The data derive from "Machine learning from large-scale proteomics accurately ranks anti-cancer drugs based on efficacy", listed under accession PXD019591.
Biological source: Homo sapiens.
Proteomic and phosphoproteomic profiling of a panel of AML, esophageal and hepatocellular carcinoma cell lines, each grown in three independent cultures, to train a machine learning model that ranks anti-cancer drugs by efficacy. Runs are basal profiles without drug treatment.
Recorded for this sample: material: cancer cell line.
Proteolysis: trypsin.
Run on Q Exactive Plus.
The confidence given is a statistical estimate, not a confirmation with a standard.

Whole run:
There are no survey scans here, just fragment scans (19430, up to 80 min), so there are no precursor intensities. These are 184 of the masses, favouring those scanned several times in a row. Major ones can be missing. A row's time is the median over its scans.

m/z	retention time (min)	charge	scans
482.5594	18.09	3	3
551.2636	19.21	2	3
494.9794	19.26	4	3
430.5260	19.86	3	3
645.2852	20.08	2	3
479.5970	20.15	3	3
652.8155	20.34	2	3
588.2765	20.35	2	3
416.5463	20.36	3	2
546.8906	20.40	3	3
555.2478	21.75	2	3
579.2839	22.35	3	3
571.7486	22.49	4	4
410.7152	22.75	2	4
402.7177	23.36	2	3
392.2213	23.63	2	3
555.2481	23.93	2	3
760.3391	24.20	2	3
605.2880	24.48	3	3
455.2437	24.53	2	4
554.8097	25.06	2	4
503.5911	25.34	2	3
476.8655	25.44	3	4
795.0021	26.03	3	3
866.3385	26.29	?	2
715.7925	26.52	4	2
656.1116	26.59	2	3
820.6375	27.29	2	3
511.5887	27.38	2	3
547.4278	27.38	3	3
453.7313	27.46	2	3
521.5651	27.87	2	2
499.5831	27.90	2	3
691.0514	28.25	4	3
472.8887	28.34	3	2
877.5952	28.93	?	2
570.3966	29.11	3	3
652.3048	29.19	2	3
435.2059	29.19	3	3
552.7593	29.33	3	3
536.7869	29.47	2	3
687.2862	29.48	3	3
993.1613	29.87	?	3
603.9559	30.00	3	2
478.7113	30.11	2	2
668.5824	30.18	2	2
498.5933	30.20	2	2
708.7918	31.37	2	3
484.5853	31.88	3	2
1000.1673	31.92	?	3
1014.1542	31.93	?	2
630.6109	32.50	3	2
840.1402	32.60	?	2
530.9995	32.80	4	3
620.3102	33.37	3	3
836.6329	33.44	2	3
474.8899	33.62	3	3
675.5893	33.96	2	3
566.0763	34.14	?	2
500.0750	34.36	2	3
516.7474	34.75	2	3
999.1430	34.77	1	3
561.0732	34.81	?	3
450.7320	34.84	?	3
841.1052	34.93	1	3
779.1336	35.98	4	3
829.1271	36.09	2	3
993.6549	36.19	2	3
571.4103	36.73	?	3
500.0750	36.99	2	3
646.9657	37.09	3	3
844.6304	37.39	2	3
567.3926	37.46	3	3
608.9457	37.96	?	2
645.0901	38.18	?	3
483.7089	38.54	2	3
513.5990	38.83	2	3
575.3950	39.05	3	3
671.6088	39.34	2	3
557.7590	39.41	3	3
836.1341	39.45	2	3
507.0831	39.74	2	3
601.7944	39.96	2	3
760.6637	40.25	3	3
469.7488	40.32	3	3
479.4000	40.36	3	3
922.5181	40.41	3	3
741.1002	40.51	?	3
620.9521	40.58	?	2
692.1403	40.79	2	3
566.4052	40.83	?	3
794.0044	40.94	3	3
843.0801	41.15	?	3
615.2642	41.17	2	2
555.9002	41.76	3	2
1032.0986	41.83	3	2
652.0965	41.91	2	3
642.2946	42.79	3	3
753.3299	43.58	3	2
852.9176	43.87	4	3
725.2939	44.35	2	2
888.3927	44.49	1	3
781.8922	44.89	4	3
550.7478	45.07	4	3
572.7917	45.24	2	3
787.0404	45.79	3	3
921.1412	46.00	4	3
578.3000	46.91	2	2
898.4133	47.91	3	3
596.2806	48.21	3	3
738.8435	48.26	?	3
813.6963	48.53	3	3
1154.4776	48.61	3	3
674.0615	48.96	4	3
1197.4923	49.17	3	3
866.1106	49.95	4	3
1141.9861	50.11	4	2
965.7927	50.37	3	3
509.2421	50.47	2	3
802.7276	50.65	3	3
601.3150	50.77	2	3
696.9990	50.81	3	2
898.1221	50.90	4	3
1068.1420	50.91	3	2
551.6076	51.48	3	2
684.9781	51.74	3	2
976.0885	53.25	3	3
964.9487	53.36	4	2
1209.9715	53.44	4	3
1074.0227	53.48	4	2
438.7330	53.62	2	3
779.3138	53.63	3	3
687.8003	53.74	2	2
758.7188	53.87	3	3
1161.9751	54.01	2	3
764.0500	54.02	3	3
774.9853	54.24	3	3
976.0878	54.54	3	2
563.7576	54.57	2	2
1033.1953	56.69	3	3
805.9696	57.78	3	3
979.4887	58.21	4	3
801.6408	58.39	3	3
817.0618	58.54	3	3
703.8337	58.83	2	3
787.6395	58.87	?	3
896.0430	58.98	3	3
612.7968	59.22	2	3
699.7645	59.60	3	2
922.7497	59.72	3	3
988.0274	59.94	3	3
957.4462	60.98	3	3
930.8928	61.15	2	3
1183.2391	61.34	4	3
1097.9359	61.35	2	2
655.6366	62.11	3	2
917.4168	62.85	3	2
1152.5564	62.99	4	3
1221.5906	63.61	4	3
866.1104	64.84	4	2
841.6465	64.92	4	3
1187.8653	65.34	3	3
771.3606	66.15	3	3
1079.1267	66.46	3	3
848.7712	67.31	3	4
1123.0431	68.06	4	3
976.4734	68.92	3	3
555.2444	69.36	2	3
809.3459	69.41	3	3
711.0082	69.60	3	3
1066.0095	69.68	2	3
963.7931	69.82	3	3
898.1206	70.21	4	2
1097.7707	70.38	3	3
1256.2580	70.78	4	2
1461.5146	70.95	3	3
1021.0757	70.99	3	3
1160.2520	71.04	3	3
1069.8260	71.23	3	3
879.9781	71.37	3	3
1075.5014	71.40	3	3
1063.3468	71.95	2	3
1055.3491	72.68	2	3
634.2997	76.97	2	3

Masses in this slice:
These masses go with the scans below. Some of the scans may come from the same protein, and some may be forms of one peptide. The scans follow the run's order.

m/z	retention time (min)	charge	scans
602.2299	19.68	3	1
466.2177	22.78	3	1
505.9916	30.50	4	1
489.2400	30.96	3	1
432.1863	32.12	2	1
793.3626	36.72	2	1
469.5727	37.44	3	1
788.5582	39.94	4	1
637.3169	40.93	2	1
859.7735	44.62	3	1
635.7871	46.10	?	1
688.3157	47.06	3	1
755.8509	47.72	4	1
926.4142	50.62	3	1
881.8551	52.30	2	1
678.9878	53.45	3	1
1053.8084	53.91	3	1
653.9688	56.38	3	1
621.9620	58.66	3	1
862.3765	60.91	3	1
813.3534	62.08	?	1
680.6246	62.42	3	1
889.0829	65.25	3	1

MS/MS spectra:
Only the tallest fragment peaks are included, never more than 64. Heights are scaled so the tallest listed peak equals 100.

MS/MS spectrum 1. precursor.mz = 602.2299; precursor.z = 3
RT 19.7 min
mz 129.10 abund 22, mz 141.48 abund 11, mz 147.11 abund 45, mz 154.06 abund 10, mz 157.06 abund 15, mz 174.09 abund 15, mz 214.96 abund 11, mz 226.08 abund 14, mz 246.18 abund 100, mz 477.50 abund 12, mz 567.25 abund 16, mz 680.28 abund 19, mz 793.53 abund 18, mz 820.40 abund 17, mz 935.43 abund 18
Peptide call: NSQEDS(+79.97)EDSEDKDVK (uncertain); else NS(+79.97)QEDSEDSEDKDVK (outside chance)
The doubt is over which residue is modified.
From: Nuclear ubiquitous casein and cyclin-dependent kinase substrate 1 (NUCKS1, Q9H1E3)
Annotation (top candidate):
129.10,y1-H2O
147.11,y1
174.09,a2
246.18,y2
567.25,y10-H3PO4^2
820.40,y7
935.43,y8

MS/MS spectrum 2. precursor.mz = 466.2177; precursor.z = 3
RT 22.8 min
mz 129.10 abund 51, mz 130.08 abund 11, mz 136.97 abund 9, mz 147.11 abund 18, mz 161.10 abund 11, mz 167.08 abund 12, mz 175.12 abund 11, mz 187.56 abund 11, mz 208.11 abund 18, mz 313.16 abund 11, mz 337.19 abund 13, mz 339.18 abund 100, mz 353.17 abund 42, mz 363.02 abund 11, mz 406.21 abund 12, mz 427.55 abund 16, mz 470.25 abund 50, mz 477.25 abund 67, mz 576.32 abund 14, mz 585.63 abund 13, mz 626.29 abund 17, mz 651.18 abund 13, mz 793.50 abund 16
Peptide call: ARGQGSS(+79.97)PVAMQK (favoured); else ARGQGS(+79.97)SPVAMQK (outside chance)
The doubt is over which residue is modified.
From: Vinculin (VCL, P18206)
Annotation (top candidate):
129.10,y1-H2O
130.08,y1-NH3
147.11,y1
337.19,y6^2
406.21,y3
470.25,b5
477.25,y4
576.32,y5
626.29,b7-H3PO4

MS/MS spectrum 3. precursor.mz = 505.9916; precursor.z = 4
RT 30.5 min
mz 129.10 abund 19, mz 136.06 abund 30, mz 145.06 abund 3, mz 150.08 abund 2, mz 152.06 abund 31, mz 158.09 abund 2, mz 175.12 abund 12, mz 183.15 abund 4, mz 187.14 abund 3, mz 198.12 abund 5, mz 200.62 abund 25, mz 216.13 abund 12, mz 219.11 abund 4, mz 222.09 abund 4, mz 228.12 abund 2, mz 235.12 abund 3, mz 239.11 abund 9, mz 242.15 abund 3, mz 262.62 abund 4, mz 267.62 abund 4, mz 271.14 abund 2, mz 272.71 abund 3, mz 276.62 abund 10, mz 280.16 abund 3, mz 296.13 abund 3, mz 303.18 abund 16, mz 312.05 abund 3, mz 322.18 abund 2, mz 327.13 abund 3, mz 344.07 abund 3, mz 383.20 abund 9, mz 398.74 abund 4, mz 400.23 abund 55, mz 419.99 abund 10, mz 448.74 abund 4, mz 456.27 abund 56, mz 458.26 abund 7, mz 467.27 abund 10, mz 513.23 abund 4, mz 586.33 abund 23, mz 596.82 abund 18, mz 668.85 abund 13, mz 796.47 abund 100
Peptide call: SKS(+79.97)QSSGSSATHPISVPGAR (outside chance); else SKSQS(+79.97)SGSSATHPISVPGAR (outside chance); else SKSQSS(+79.97)GSSATHPISVPGAR (outside chance); else S(+79.97)KSQSSGSSATHPISVPGAR (outside chance)
The doubt is over which residue is modified.
From: Insulin receptor substrate 2 (IRS2, Q9Y4H2)
Annotation (top candidate):
145.06,SG internal
158.09,y1-NH3
175.12,y1
198.12,b2-H2O
200.62,y4^2
216.13,b2
235.12,HP internal
239.11,TH internal
303.18,y3
383.20,y4-NH3
398.74,y8^2
400.23,y4
458.26,y9-H2O^2
467.27,y9^2
586.33,y6
596.82,y12^2
668.85,y14^2
796.47,y8

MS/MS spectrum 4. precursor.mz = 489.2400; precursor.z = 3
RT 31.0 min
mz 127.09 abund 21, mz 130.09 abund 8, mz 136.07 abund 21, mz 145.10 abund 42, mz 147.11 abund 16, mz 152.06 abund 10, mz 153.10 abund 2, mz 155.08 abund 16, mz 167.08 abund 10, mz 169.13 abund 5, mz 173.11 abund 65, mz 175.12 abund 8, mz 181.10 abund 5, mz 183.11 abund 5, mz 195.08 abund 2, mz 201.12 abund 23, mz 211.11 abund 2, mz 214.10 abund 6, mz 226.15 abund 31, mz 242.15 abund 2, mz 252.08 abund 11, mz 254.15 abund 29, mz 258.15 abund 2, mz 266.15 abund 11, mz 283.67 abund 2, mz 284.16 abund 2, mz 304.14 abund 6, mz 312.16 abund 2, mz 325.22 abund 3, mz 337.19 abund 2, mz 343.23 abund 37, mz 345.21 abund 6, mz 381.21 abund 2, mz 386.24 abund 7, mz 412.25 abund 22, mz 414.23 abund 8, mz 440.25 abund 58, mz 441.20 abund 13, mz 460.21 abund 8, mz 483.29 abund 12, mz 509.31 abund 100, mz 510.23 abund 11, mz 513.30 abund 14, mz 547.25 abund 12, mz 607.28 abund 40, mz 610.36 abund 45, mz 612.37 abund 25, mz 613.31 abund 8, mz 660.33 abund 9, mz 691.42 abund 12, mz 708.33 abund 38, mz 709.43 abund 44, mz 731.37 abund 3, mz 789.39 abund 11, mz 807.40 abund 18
Peptide call: SRTDSLAAT(+79.97)PPAAK (secure)
From: Insulin receptor substrate 2 (IRS2, Q9Y4H2)
Annotation:
130.09,y1-NH3
145.10,y3^2
147.11,y1
201.12,y2-NH3
242.15,y5^2
283.67,y6-H3PO4^2
386.24,y4
460.21,b4
483.29,y5
547.25,b5
660.33,b6
731.37,b7

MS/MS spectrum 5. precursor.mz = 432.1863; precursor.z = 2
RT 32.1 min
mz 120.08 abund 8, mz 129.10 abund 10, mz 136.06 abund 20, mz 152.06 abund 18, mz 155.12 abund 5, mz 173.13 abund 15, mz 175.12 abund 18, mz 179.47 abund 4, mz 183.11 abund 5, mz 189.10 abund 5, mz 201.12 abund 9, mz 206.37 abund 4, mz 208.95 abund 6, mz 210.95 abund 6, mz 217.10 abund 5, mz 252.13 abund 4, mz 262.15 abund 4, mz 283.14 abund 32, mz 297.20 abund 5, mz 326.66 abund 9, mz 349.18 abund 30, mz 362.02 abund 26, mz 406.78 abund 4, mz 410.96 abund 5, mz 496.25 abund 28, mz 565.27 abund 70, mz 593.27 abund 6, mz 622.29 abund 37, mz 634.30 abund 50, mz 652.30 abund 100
Peptide call: LSS(+79.97)FSSR (secure)
From: Arf-GAP with SH3 domain, ANK repeat and PH domain-containing protein 1 (ASAP1, Q9ULH1)
Annotation:
120.08,imm F
173.13,a2
175.12,y1
183.11,b2-H2O
201.12,b2
262.15,y2
283.14,y5-H3PO4^2
326.66,y6-H3PO4^2
349.18,y3
496.25,y4
565.27,y5-H3PO4
652.30,y6-H3PO4

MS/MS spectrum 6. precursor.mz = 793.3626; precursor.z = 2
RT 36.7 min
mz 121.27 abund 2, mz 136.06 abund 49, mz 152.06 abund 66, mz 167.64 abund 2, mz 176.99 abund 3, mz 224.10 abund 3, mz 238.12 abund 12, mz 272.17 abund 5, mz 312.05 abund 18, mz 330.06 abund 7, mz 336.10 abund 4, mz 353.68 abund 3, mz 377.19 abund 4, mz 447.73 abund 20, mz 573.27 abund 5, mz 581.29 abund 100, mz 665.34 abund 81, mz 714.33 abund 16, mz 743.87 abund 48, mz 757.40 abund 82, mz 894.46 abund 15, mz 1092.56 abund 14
Peptide call: SAPAS(+79.97)PTHPGLMSPR (probable)
From: Forkhead box protein K1 (FOXK1, P85037)
Annotation:
238.12,b3-H2O
272.17,y2
336.10,PAS(+79.97) internal
447.73,y8^2
581.29,y11-H3PO4^2
665.34,y13-H3PO4^2
714.33,y13^2
757.40,y7
894.46,y8
1092.56,y10

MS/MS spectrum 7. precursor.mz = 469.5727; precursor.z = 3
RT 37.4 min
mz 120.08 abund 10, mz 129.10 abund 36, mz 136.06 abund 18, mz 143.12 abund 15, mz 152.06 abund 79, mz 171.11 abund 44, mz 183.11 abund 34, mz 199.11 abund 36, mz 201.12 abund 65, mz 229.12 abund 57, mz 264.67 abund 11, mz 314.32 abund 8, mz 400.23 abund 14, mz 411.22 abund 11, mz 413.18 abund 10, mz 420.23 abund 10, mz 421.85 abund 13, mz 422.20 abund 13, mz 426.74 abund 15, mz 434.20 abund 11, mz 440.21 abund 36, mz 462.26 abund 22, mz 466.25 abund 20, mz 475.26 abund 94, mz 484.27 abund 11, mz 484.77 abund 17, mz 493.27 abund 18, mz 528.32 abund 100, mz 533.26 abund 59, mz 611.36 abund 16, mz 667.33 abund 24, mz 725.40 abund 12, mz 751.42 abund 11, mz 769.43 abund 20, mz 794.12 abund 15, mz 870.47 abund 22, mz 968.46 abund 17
Peptide call: LDIPTGTT(+79.97)PQRK (probable); else LDIPTGT(+79.97)TPQRK (outside chance)
The doubt is over which residue is modified.
From: Kinesin-like protein KIF11 (KIF11, P52732)
Annotation (top candidate):
129.10,y1-H2O
201.12,a2
229.12,b2
264.67,y4^2
434.20,y7^2
484.27,y9-H3PO4^2
528.32,y4
533.26,y9^2
611.36,y5-H3PO4
769.43,y7-H3PO4
870.47,y8-H3PO4
968.46,y8

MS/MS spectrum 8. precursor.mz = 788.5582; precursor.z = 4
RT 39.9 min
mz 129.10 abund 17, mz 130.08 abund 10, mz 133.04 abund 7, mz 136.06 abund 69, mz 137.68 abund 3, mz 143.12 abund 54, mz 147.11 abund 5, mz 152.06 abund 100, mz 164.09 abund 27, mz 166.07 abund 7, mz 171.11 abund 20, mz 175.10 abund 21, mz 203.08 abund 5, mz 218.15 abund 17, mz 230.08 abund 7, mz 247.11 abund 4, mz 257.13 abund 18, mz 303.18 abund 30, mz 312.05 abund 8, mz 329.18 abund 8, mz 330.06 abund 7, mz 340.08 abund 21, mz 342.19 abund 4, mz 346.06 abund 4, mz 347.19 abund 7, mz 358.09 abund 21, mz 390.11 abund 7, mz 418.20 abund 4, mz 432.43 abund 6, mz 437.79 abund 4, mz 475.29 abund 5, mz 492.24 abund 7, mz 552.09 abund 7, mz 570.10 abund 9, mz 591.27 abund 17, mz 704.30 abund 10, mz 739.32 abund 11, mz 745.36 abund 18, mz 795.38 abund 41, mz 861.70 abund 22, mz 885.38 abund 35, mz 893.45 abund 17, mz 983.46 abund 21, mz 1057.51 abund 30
Peptide call: GLMAGGRPEGQYS(+79.97)EDEDT(+79.97)DTDEYKEAK (uncertain); else GLMAGGRPEGQY(+79.97)SEDEDT(+79.97)DTDEYKEAK (outside chance); else GLMAGGRPEGQY(+79.97)S(+79.97)EDEDTDTDEYKEAK (outside chance)
The doubt is over which residue is modified.
From: Chaperone Ric-8A (RIC8A, Q9NPQ8)
Annotation (top candidate):
129.10,y1-H2O
143.12,a2
147.11,y1
171.11,b2
218.15,y2
329.18,y3-H2O
342.19,AGGR internal
347.19,y3
475.29,y4
492.24,y8^2
591.27,y10-H3PO4^2
983.46,y8

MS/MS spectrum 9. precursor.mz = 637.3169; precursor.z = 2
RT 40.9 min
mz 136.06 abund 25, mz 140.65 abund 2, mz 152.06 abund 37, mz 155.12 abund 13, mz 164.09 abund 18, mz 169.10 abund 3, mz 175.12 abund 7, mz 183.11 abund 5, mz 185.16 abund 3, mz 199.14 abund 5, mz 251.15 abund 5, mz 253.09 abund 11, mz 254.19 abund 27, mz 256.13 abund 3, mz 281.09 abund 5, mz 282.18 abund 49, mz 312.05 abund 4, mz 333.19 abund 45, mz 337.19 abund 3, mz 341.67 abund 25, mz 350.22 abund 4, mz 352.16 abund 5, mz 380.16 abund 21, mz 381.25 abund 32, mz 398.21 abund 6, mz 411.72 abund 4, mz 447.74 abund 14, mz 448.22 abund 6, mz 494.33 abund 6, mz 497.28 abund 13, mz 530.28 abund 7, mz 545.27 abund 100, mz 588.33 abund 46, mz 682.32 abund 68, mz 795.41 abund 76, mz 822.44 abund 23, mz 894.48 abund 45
Peptide call: S(+79.97)IVVIHPDTGR (secure)
From: Periplakin (PPL, O60437)
Annotation:
175.12,y1
183.11,b2-H3PO4
199.14,VV internal
251.15,IH internal
253.09,a2
281.09,b2
282.18,b3-H3PO4
333.19,y3
341.67,y6^2
350.22,VIH internal
352.16,a3
380.16,b3
381.25,b4-H3PO4
398.21,y7^2
447.74,y8^2
448.22,y4
494.33,b5-H3PO4
497.28,y9^2
545.27,y5
588.33,prec-H3PO4^2
682.32,y6
795.41,y7
894.48,y8

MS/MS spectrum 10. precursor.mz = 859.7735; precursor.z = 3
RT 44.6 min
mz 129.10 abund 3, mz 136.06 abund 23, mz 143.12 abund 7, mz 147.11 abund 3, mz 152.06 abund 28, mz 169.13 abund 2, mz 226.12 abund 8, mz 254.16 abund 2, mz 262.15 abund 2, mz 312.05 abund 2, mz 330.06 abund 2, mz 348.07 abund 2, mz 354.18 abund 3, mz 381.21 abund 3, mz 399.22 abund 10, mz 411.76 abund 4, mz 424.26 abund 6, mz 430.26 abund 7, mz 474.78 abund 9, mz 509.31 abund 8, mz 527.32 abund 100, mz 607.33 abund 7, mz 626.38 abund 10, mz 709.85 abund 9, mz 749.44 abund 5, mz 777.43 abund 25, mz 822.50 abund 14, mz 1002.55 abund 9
Peptide call: GLPRPQQPQQEEVTS(+79.97)PVVPPSVK (favoured); else GLPRPQQPQQEEVT(+79.97)SPVVPPSVK (outside chance)
The doubt is over which residue is modified.
From: Nuclear receptor-binding protein (NRBP1, Q9UHY1)
Annotation (top candidate):
129.10,y1-H2O
143.12,a2
147.11,y1
226.12,PQ internal
254.16,PR internal
354.18,PQQ internal
381.21,VPPS internal
411.76,y8^2
424.26,b4
430.26,y4
509.31,y5-H2O
527.32,y5
607.33,PRPQQ internal
626.38,y6
749.44,a7
777.43,b7
822.50,y8
1002.55,b9

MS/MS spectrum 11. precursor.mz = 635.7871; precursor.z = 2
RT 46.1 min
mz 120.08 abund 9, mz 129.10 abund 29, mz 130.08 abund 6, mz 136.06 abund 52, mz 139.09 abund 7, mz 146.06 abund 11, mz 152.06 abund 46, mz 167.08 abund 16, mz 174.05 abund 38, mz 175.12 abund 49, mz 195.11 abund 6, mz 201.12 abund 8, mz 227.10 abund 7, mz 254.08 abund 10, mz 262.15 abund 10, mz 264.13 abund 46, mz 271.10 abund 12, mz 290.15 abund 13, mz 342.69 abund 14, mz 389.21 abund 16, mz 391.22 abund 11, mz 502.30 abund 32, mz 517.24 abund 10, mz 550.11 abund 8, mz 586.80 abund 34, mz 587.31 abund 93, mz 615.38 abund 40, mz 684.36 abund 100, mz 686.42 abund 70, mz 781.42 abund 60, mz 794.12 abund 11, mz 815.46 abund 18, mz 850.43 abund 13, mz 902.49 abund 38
Peptide call: S(+79.97)NSSEALLVDR (favoured); else SNS(+79.97)SEALLVDR (outside chance)
The doubt is over which residue is modified.
From: Coiled-coil domain-containing protein 120 (CCDC120, Q96HB5)
Annotation (top candidate):
175.12,y1
271.10,b3-H3PO4
290.15,y2
389.21,y3
502.30,y4
586.80,prec-H3PO4^2
615.38,y5
686.42,y6
815.46,y7
902.49,y8

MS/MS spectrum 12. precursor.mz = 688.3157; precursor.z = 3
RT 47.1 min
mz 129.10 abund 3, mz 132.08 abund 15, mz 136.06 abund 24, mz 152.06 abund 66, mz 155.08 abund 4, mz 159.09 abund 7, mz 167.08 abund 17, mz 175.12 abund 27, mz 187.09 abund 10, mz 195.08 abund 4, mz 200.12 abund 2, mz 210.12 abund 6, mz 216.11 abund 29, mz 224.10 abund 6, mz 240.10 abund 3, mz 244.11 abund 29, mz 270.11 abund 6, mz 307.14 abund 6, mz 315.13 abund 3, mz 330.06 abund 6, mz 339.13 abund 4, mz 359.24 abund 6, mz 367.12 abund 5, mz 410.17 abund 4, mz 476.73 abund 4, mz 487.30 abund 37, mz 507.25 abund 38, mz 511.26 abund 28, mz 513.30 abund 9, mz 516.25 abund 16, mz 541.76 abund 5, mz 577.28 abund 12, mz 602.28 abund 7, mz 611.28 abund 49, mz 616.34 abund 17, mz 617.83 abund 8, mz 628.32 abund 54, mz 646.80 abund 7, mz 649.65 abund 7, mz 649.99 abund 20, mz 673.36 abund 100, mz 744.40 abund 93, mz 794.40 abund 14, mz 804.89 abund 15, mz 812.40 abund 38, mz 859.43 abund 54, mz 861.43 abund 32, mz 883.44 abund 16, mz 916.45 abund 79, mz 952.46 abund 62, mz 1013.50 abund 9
Peptide call: GWLRDPSAS(+79.97)PGDAGEQAIR (secure)
From: Vinculin (VCL, P18206)
Annotation:
155.08,PG internal
175.12,y1
216.11,a2
244.11,b2
270.11,PGD internal
359.24,y3
476.73,b9-H3PO4^2
487.30,y4
507.25,y10^2
513.30,b4
541.76,y11-H3PO4^2
577.28,y12-H3PO4^2
611.28,b5-NH3
616.34,y5
628.32,b5
646.80,b13-H3PO4^2
673.36,y6
744.40,y7
794.40,b7-H2O
804.89,y16-H3PO4^2
812.40,b7
859.43,y8
861.43,y17-H3PO4^2
883.44,b8
916.45,y9
952.46,b9-H3PO4
1013.50,y10

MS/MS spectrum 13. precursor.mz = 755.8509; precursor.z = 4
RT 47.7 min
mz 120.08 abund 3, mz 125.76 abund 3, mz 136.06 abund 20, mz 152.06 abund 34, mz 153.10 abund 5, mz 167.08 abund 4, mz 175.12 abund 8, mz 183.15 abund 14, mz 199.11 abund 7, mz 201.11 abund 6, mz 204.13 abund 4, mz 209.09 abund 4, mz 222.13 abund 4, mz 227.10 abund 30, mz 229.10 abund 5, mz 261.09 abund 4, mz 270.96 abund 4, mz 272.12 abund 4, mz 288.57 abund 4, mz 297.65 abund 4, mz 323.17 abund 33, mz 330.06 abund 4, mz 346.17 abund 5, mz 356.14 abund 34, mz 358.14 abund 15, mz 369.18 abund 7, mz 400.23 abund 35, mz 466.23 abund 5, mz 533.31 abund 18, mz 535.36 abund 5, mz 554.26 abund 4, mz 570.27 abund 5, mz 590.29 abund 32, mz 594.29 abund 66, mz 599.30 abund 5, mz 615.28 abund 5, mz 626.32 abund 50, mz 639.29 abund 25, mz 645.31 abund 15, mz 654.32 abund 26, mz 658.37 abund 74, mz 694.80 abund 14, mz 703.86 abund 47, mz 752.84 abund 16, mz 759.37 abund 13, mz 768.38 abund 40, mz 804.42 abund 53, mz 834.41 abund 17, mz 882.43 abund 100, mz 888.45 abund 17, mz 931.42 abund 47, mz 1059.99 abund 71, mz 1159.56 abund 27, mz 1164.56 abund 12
Peptide call: VGDPPQPLPEEPMEVQGAERAS(+79.97)PEPQR (secure)
From: Large proline-rich protein BAG6 (BAG6, P46379)
Annotation:
175.12,y1
199.11,PE-CO internal
201.11,PM-CO internal
209.09,PE-H2O internal
227.10,PE internal
229.10,PM internal
261.09,ME internal
272.12,b3
323.17,PPQ internal
356.14,PEE internal
358.14,EPM internal
369.18,b4
400.23,y3
466.23,b5
533.31,PPQPL internal
590.29,y11-H3PO4^2
594.29,b6
626.32,y5
639.29,y11^2
654.32,y12-H3PO4^2
694.80,y12-NH3^2
703.86,y13-H3PO4^2
752.84,y13^2
768.38,y14-H3PO4^2
804.42,b8
882.43,y16-H3PO4^2
931.42,y16^2
1059.99,y19-H3PO4^2
1159.56,b11

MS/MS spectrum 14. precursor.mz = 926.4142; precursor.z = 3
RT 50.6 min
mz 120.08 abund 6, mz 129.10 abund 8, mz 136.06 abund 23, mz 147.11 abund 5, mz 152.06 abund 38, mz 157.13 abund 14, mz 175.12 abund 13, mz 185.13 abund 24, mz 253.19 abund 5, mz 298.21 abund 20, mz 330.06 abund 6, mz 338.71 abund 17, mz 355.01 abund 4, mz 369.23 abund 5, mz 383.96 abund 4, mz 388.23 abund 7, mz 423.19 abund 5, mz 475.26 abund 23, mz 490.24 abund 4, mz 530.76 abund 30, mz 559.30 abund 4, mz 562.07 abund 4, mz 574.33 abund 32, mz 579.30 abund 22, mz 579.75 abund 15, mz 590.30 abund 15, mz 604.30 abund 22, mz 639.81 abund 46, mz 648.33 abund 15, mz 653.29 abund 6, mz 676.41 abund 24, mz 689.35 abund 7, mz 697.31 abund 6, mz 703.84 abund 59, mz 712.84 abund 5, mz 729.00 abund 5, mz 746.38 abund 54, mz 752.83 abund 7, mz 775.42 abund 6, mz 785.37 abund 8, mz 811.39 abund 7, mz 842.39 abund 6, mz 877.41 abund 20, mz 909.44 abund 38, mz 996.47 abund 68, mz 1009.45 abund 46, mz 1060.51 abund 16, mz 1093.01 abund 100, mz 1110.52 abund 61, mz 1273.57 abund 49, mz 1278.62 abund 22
Peptide call: N(+0.98)GLHRPVSTDFAQY(+79.97)NSYGDVSGGVR (probable)
From: Actin-binding LIM protein 1 (ABLIM1, O14639)
Annotation:
120.08,imm F
175.12,y1
388.23,y4
423.19,b4
475.26,y5
530.76,b10-H2O^2
574.33,y6
579.30,b5
604.30,b11-H2O^2
639.81,b12-H2O^2
689.35,y7
703.84,b13-H2O^2
712.84,b13^2
746.38,y8
775.42,b7
909.44,y9
996.47,y10
1060.51,b10-H2O
1110.52,y11
1278.62,b12-H2O

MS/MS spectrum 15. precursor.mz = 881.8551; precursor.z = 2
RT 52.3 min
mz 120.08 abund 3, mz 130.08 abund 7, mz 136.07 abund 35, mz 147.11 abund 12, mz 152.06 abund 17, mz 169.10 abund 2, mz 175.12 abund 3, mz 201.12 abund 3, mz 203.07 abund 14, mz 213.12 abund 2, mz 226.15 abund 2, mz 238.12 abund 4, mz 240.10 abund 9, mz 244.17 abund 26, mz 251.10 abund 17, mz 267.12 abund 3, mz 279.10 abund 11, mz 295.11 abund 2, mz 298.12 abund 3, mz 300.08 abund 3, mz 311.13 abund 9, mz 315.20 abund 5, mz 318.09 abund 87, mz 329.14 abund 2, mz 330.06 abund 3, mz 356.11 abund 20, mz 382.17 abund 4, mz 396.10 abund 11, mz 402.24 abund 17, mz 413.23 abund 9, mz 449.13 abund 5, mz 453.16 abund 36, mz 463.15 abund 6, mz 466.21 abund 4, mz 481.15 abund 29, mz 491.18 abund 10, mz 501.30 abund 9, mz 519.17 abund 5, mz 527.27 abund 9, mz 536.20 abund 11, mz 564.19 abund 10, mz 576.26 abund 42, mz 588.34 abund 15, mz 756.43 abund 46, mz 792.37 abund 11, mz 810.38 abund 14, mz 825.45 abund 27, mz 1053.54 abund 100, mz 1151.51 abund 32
Peptide call: SDDYMPMS(+79.97)PASVSAPK (secure)
From: Insulin receptor substrate 2 (IRS2, Q9Y4H2)
Annotation:
130.08,y1-NH3
147.11,y1
169.10,PA internal
203.07,b2
226.15,y2-H2O
244.17,y2
251.10,DY-CO internal
267.12,YM-CO internal
279.10,DY internal
295.11,YM internal
300.08,b3-H2O
315.20,y3
318.09,b3
396.10,PMS(+79.97) internal
402.24,y4
413.23,y9-H3PO4^2
453.16,a4
463.15,b4-H2O
481.15,b4
501.30,y5
527.27,y11-H3PO4^2
564.19,PMS(+79.97)PA internal
576.26,y11^2
588.34,y6
756.43,y8
825.45,y9-H3PO4
1053.54,y11-H3PO4
1151.51,y11

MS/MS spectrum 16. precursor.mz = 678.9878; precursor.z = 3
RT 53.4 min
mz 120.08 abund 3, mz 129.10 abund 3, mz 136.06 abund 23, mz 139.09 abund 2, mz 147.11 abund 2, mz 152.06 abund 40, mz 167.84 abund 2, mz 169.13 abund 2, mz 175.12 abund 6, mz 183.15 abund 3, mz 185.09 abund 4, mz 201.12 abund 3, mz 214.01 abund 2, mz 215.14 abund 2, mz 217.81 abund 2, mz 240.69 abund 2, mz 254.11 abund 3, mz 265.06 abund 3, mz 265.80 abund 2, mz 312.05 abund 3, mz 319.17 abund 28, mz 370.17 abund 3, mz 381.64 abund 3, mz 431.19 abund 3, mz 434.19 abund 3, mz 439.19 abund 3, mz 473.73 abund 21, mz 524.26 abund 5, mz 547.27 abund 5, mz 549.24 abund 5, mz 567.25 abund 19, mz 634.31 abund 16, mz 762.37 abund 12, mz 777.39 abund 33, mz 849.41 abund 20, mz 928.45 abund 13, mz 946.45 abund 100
Peptide call: SPS(+79.97)GGAAGPLLTPSQSLDGSR (uncertain); else S(+79.97)PSGGAAGPLLTPSQSLDGSR (uncertain)
The doubt is over which residue is modified.
From: BTB/POZ domain-containing protein KCTD12 (KCTD12, Q96CX2)
Annotation (top candidate):
175.12,y1
185.09,b2
201.12,SL internal
215.14,LT internal
254.11,b3-H3PO4
265.06,PS(+79.97) internal
319.17,y3
434.19,y4
439.19,b6-H3PO4
473.73,y9^2
524.26,y10^2
547.27,y5
567.25,b8-H3PO4
634.31,y6
762.37,y7
777.39,b10-H3PO4
849.41,y8
928.45,y9-H2O
946.45,y9

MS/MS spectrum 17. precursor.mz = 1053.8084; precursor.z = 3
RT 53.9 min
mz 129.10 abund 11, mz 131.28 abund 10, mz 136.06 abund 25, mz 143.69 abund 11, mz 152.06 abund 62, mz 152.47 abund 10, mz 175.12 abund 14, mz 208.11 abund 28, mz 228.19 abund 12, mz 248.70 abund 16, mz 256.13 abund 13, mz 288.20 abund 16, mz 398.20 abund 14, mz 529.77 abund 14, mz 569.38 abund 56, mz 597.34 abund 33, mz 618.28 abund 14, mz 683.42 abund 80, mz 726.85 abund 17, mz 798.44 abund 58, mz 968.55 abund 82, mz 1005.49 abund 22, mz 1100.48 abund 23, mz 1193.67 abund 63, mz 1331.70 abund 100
Peptide call: QPPGTQQSHSS(+79.97)PGEITSS(+79.97)PQGLDNPALLR (outside chance); else QPPGTQQSHS(+79.97)SPGEITSS(+79.97)PQGLDNPALLR (outside chance); else QPPGTQQSHS(+79.97)S(+79.97)PGEITSSPQGLDNPALLR (outside chance); else QPPGTQQSHSS(+79.97)PGEITS(+79.97)SPQGLDNPALLR (outside chance)
The doubt is over which residue is modified.
From: Protein DDI1 homolog 2 (DDI2, Q5TDH0), if the peptide is right
Annotation (top candidate):
175.12,y1
208.11,b2-H2O
256.13,PGT internal
288.20,y2
569.38,y5
597.34,y11^2
683.42,y6
798.44,y7
968.55,y9
1193.67,y11

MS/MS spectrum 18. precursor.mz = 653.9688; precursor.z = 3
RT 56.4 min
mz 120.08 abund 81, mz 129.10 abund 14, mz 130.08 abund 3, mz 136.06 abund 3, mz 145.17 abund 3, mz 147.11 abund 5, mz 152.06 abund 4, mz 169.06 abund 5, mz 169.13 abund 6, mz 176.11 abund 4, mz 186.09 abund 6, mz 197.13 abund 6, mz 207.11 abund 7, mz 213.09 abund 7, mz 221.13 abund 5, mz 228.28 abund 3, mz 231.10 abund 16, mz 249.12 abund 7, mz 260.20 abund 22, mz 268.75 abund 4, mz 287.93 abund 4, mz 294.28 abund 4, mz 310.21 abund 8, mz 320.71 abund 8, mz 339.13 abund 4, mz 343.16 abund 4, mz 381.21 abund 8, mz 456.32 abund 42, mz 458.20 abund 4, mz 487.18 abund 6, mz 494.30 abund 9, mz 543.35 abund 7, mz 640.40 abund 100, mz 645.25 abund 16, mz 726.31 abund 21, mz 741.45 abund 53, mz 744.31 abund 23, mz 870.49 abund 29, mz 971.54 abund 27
Peptide call: ANSTSDS(+79.97)VFTETPSPVLK (outside chance); else ANS(+79.97)TSDSVFTETPSPVLK (outside chance); else ANSTS(+79.97)DSVFTETPSPVLK (outside chance); else ANST(+79.97)SDSVFTETPSPVLK (outside chance)
The doubt is over which residue is modified.
From: Cdc42 effector protein 3 (CDC42EP3, Q9UKI2)
Annotation (top candidate):
120.08,imm F
129.10,y1-H2O
130.08,y1-NH3
147.11,y1
169.06,b2-NH3
169.13,PV-CO internal
186.09,b2
197.13,PV internal
221.13,FT-CO internal
249.12,FT internal
260.20,y2
310.21,PVL internal
320.71,y6^2
381.21,PSPV internal
456.32,y4
494.30,PSPVL internal
543.35,y5
640.40,y6
645.25,b7-H3PO4
741.45,y7
744.31,b8-H3PO4
870.49,y8
971.54,y9

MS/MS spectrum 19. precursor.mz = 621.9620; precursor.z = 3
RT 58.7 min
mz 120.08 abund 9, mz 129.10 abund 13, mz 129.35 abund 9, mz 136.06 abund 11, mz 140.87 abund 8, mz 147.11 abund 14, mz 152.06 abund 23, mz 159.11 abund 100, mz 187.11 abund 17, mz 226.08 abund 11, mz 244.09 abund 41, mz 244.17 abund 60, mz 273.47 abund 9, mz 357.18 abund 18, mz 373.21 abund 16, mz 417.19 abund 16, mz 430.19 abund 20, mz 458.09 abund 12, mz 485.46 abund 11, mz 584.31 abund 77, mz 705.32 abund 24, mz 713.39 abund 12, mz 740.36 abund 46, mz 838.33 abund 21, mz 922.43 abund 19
Peptide call: SVNEILGLAESS(+79.97)PNEPK (probable); else SVNEILGLAES(+79.97)SPNEPK (outside chance)
The doubt is over which residue is modified.
From: Caspase activity and apoptosis inhibitor 1 (CAAP1, Q9H8G2)
Annotation (top candidate):
129.10,y1-H2O
147.11,y1
159.11,a2
187.11,b2
226.08,NE-H2O internal
244.09,NE internal
244.17,y2
357.18,NEI internal
373.21,y3
430.19,b4
584.31,y5
713.39,b7
740.36,y7-H3PO4
838.33,y7

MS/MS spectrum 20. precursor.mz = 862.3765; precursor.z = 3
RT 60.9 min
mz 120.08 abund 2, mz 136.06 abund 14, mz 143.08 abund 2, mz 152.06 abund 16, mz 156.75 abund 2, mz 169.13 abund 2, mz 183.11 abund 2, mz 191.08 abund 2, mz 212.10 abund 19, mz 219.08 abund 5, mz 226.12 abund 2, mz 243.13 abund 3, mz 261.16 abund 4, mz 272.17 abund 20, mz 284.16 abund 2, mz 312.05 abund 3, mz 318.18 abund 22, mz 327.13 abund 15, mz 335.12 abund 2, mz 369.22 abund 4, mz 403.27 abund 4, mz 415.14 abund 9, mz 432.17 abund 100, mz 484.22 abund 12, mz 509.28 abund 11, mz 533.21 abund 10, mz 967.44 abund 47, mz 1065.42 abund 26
Peptide call: SMVS(+79.97)PVPSPTGTISVPNSC(+57.02)PAS(+79.97)PR (uncertain); else SMVSPVPS(+79.97)PTGTISVPNSC(+57.02)PAS(+79.97)PR (outside chance)
The doubt is over which residue is modified.
From: Forkhead box protein K1 (FOXK1, P85037), if the peptide is right
Annotation (top candidate):
191.08,a2
219.08,b2
272.17,y2
284.16,VPS internal
484.22,b5-H3PO4
509.28,y5-H3PO4
533.21,y9^2
967.44,y9-H3PO4
1065.42,y9

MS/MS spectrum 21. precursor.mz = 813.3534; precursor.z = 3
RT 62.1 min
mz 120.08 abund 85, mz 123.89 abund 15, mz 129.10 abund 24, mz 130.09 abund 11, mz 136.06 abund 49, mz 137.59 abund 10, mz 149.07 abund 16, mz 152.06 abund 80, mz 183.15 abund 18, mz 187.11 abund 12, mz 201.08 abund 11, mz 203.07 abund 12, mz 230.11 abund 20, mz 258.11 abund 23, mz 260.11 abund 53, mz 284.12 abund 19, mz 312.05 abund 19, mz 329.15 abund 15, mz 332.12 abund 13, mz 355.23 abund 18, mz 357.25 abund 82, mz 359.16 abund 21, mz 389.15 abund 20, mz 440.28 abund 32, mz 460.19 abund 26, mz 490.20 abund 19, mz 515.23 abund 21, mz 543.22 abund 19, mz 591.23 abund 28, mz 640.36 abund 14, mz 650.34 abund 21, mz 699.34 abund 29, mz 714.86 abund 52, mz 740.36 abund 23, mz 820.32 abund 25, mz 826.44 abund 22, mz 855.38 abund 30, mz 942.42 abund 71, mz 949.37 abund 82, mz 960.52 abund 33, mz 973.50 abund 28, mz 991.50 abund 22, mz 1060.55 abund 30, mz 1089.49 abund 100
Peptide call: MQEAMTQEVSDVFSDTTT(+79.97)PIK (probable)
From: Vinculin (VCL, P18206)
Annotation:
120.08,imm F
129.10,y1-H2O
130.09,y1-NH3
187.11,VS internal
201.08,EA internal
203.07,SD internal
230.11,TQ internal
258.11,QE internal
260.11,b2
329.15,QEA internal
357.25,y3
359.16,TQE internal
389.15,b3
440.28,y4-H3PO4
460.19,b4
490.20,MTQE internal
591.23,b5
740.36,y6
820.32,b7
855.38,y7
942.42,y8
949.37,b8
991.50,y9-H3PO4
1089.49,y9

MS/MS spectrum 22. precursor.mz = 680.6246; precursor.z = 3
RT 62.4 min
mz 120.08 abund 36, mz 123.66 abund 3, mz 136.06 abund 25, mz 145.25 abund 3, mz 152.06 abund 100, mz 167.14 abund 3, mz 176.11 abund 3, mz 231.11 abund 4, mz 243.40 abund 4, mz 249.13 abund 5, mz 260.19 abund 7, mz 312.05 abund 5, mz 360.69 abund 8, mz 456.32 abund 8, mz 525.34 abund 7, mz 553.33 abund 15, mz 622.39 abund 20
Peptide call: ANS(+79.97)TSDSVFTETPS(+79.97)PVLK (outside chance); else ANSTS(+79.97)DSVFTETPS(+79.97)PVLK (outside chance); else ANSTSDS(+79.97)VFTETPS(+79.97)PVLK (outside chance); else ANSTSDSVFTET(+79.97)PS(+79.97)PVLK (outside chance)
The doubt is over which residue is modified.
From: Cdc42 effector protein 3 (CDC42EP3, Q9UKI2), if the peptide is right
Annotation (top candidate):
120.08,imm F
260.19,y2
360.69,y6^2
456.32,y4
525.34,y5-H3PO4
622.39,y6-H3PO4

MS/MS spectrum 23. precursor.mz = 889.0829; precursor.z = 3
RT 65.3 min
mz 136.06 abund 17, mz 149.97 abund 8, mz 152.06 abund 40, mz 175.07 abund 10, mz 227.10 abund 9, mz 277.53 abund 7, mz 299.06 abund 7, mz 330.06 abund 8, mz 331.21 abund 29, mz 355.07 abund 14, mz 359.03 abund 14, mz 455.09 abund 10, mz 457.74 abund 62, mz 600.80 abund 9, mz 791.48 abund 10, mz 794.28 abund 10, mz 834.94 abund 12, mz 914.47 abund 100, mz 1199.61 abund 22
Peptide call: SSSS(+79.97)PELQTLQDILGDPGDKADVGR (uncertain); else SSS(+79.97)SPELQTLQDILGDPGDKADVGR (outside chance)
The doubt is over which residue is modified.
From: Tuberin (TSC2, P49815), if the peptide is right
Annotation (top candidate):
175.07,b2
227.10,PE internal
331.21,y3
457.74,y9^2
834.94,y16^2
914.47,y9
1199.61,y12

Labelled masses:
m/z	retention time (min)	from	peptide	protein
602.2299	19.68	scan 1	NSQEDS(+79.97)EDSEDKDVK (site uncertain)	NUCKS1
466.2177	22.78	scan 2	ARGQGSS(+79.97)PVAMQK (site uncertain)	VCL
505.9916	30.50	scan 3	SKS(+79.97)QSSGSSATHPISVPGAR (site uncertain)	IRS2
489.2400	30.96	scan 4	SRTDSLAAT(+79.97)PPAAK	IRS2
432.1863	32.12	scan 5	LSS(+79.97)FSSR	ASAP1
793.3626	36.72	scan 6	SAPAS(+79.97)PTHPGLMSPR	FOXK1
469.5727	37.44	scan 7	LDIPTGTT(+79.97)PQRK (site uncertain)	KIF11
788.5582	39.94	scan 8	GLMAGGRPEGQYS(+79.97)EDEDT(+79.97)DTDEYKEAK (site uncertain)	RIC8A
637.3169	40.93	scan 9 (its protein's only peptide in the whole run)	S(+79.97)IVVIHPDTGR	PPL (rests on one peptide)
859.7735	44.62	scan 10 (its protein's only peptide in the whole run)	GLPRPQQPQQEEVTS(+79.97)PVVPPSVK (site uncertain)	NRBP1 (rests on one peptide)
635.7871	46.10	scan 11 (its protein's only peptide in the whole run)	S(+79.97)NSSEALLVDR (site uncertain)	CCDC120 (rests on one peptide)
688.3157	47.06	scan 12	GWLRDPSAS(+79.97)PGDAGEQAIR	VCL
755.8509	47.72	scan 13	VGDPPQPLPEEPMEVQGAERAS(+79.97)PEPQR	BAG6
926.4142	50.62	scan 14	N(+0.98)GLHRPVSTDFAQY(+79.97)NSYGDVSGGVR	ABLIM1
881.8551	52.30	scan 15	SDDYMPMS(+79.97)PASVSAPK	IRS2
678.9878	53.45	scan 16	SPS(+79.97)GGAAGPLLTPSQSLDGSR (site uncertain)	KCTD12
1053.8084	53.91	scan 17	QPPGTQQSHSS(+79.97)PGEITSS(+79.97)PQGLDNPALLR (only a guess)	DDI2, if the peptide is right
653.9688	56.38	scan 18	ANSTSDS(+79.97)VFTETPSPVLK (site uncertain)	CDC42EP3
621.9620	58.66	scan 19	SVNEILGLAESS(+79.97)PNEPK (site uncertain)	CAAP1
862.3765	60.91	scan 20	SMVS(+79.97)PVPSPTGTISVPNSC(+57.02)PAS(+79.97)PR (only a guess)	FOXK1, if the peptide is right
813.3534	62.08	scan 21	MQEAMTQEVSDVFSDTTT(+79.97)PIK	VCL
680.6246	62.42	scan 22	ANS(+79.97)TSDSVFTETPS(+79.97)PVLK (only a guess)	CDC42EP3, if the peptide is right
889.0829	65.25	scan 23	SSSS(+79.97)PELQTLQDILGDPGDKADVGR (only a guess)	TSC2, if the peptide is right

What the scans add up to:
- Scans 2, 12 and 21: 3 peptides of Vinculin (VCL, P18206). These scans cover residues 282-300, 340-352 and 587-607 of its 1134 residues.
- Scans 3, 4 and 15: 3 peptides of Insulin receptor substrate 2 (IRS2, Q9Y4H2). These scans cover residues 304-323, 342-355 and 672-687 of its 1338 residues.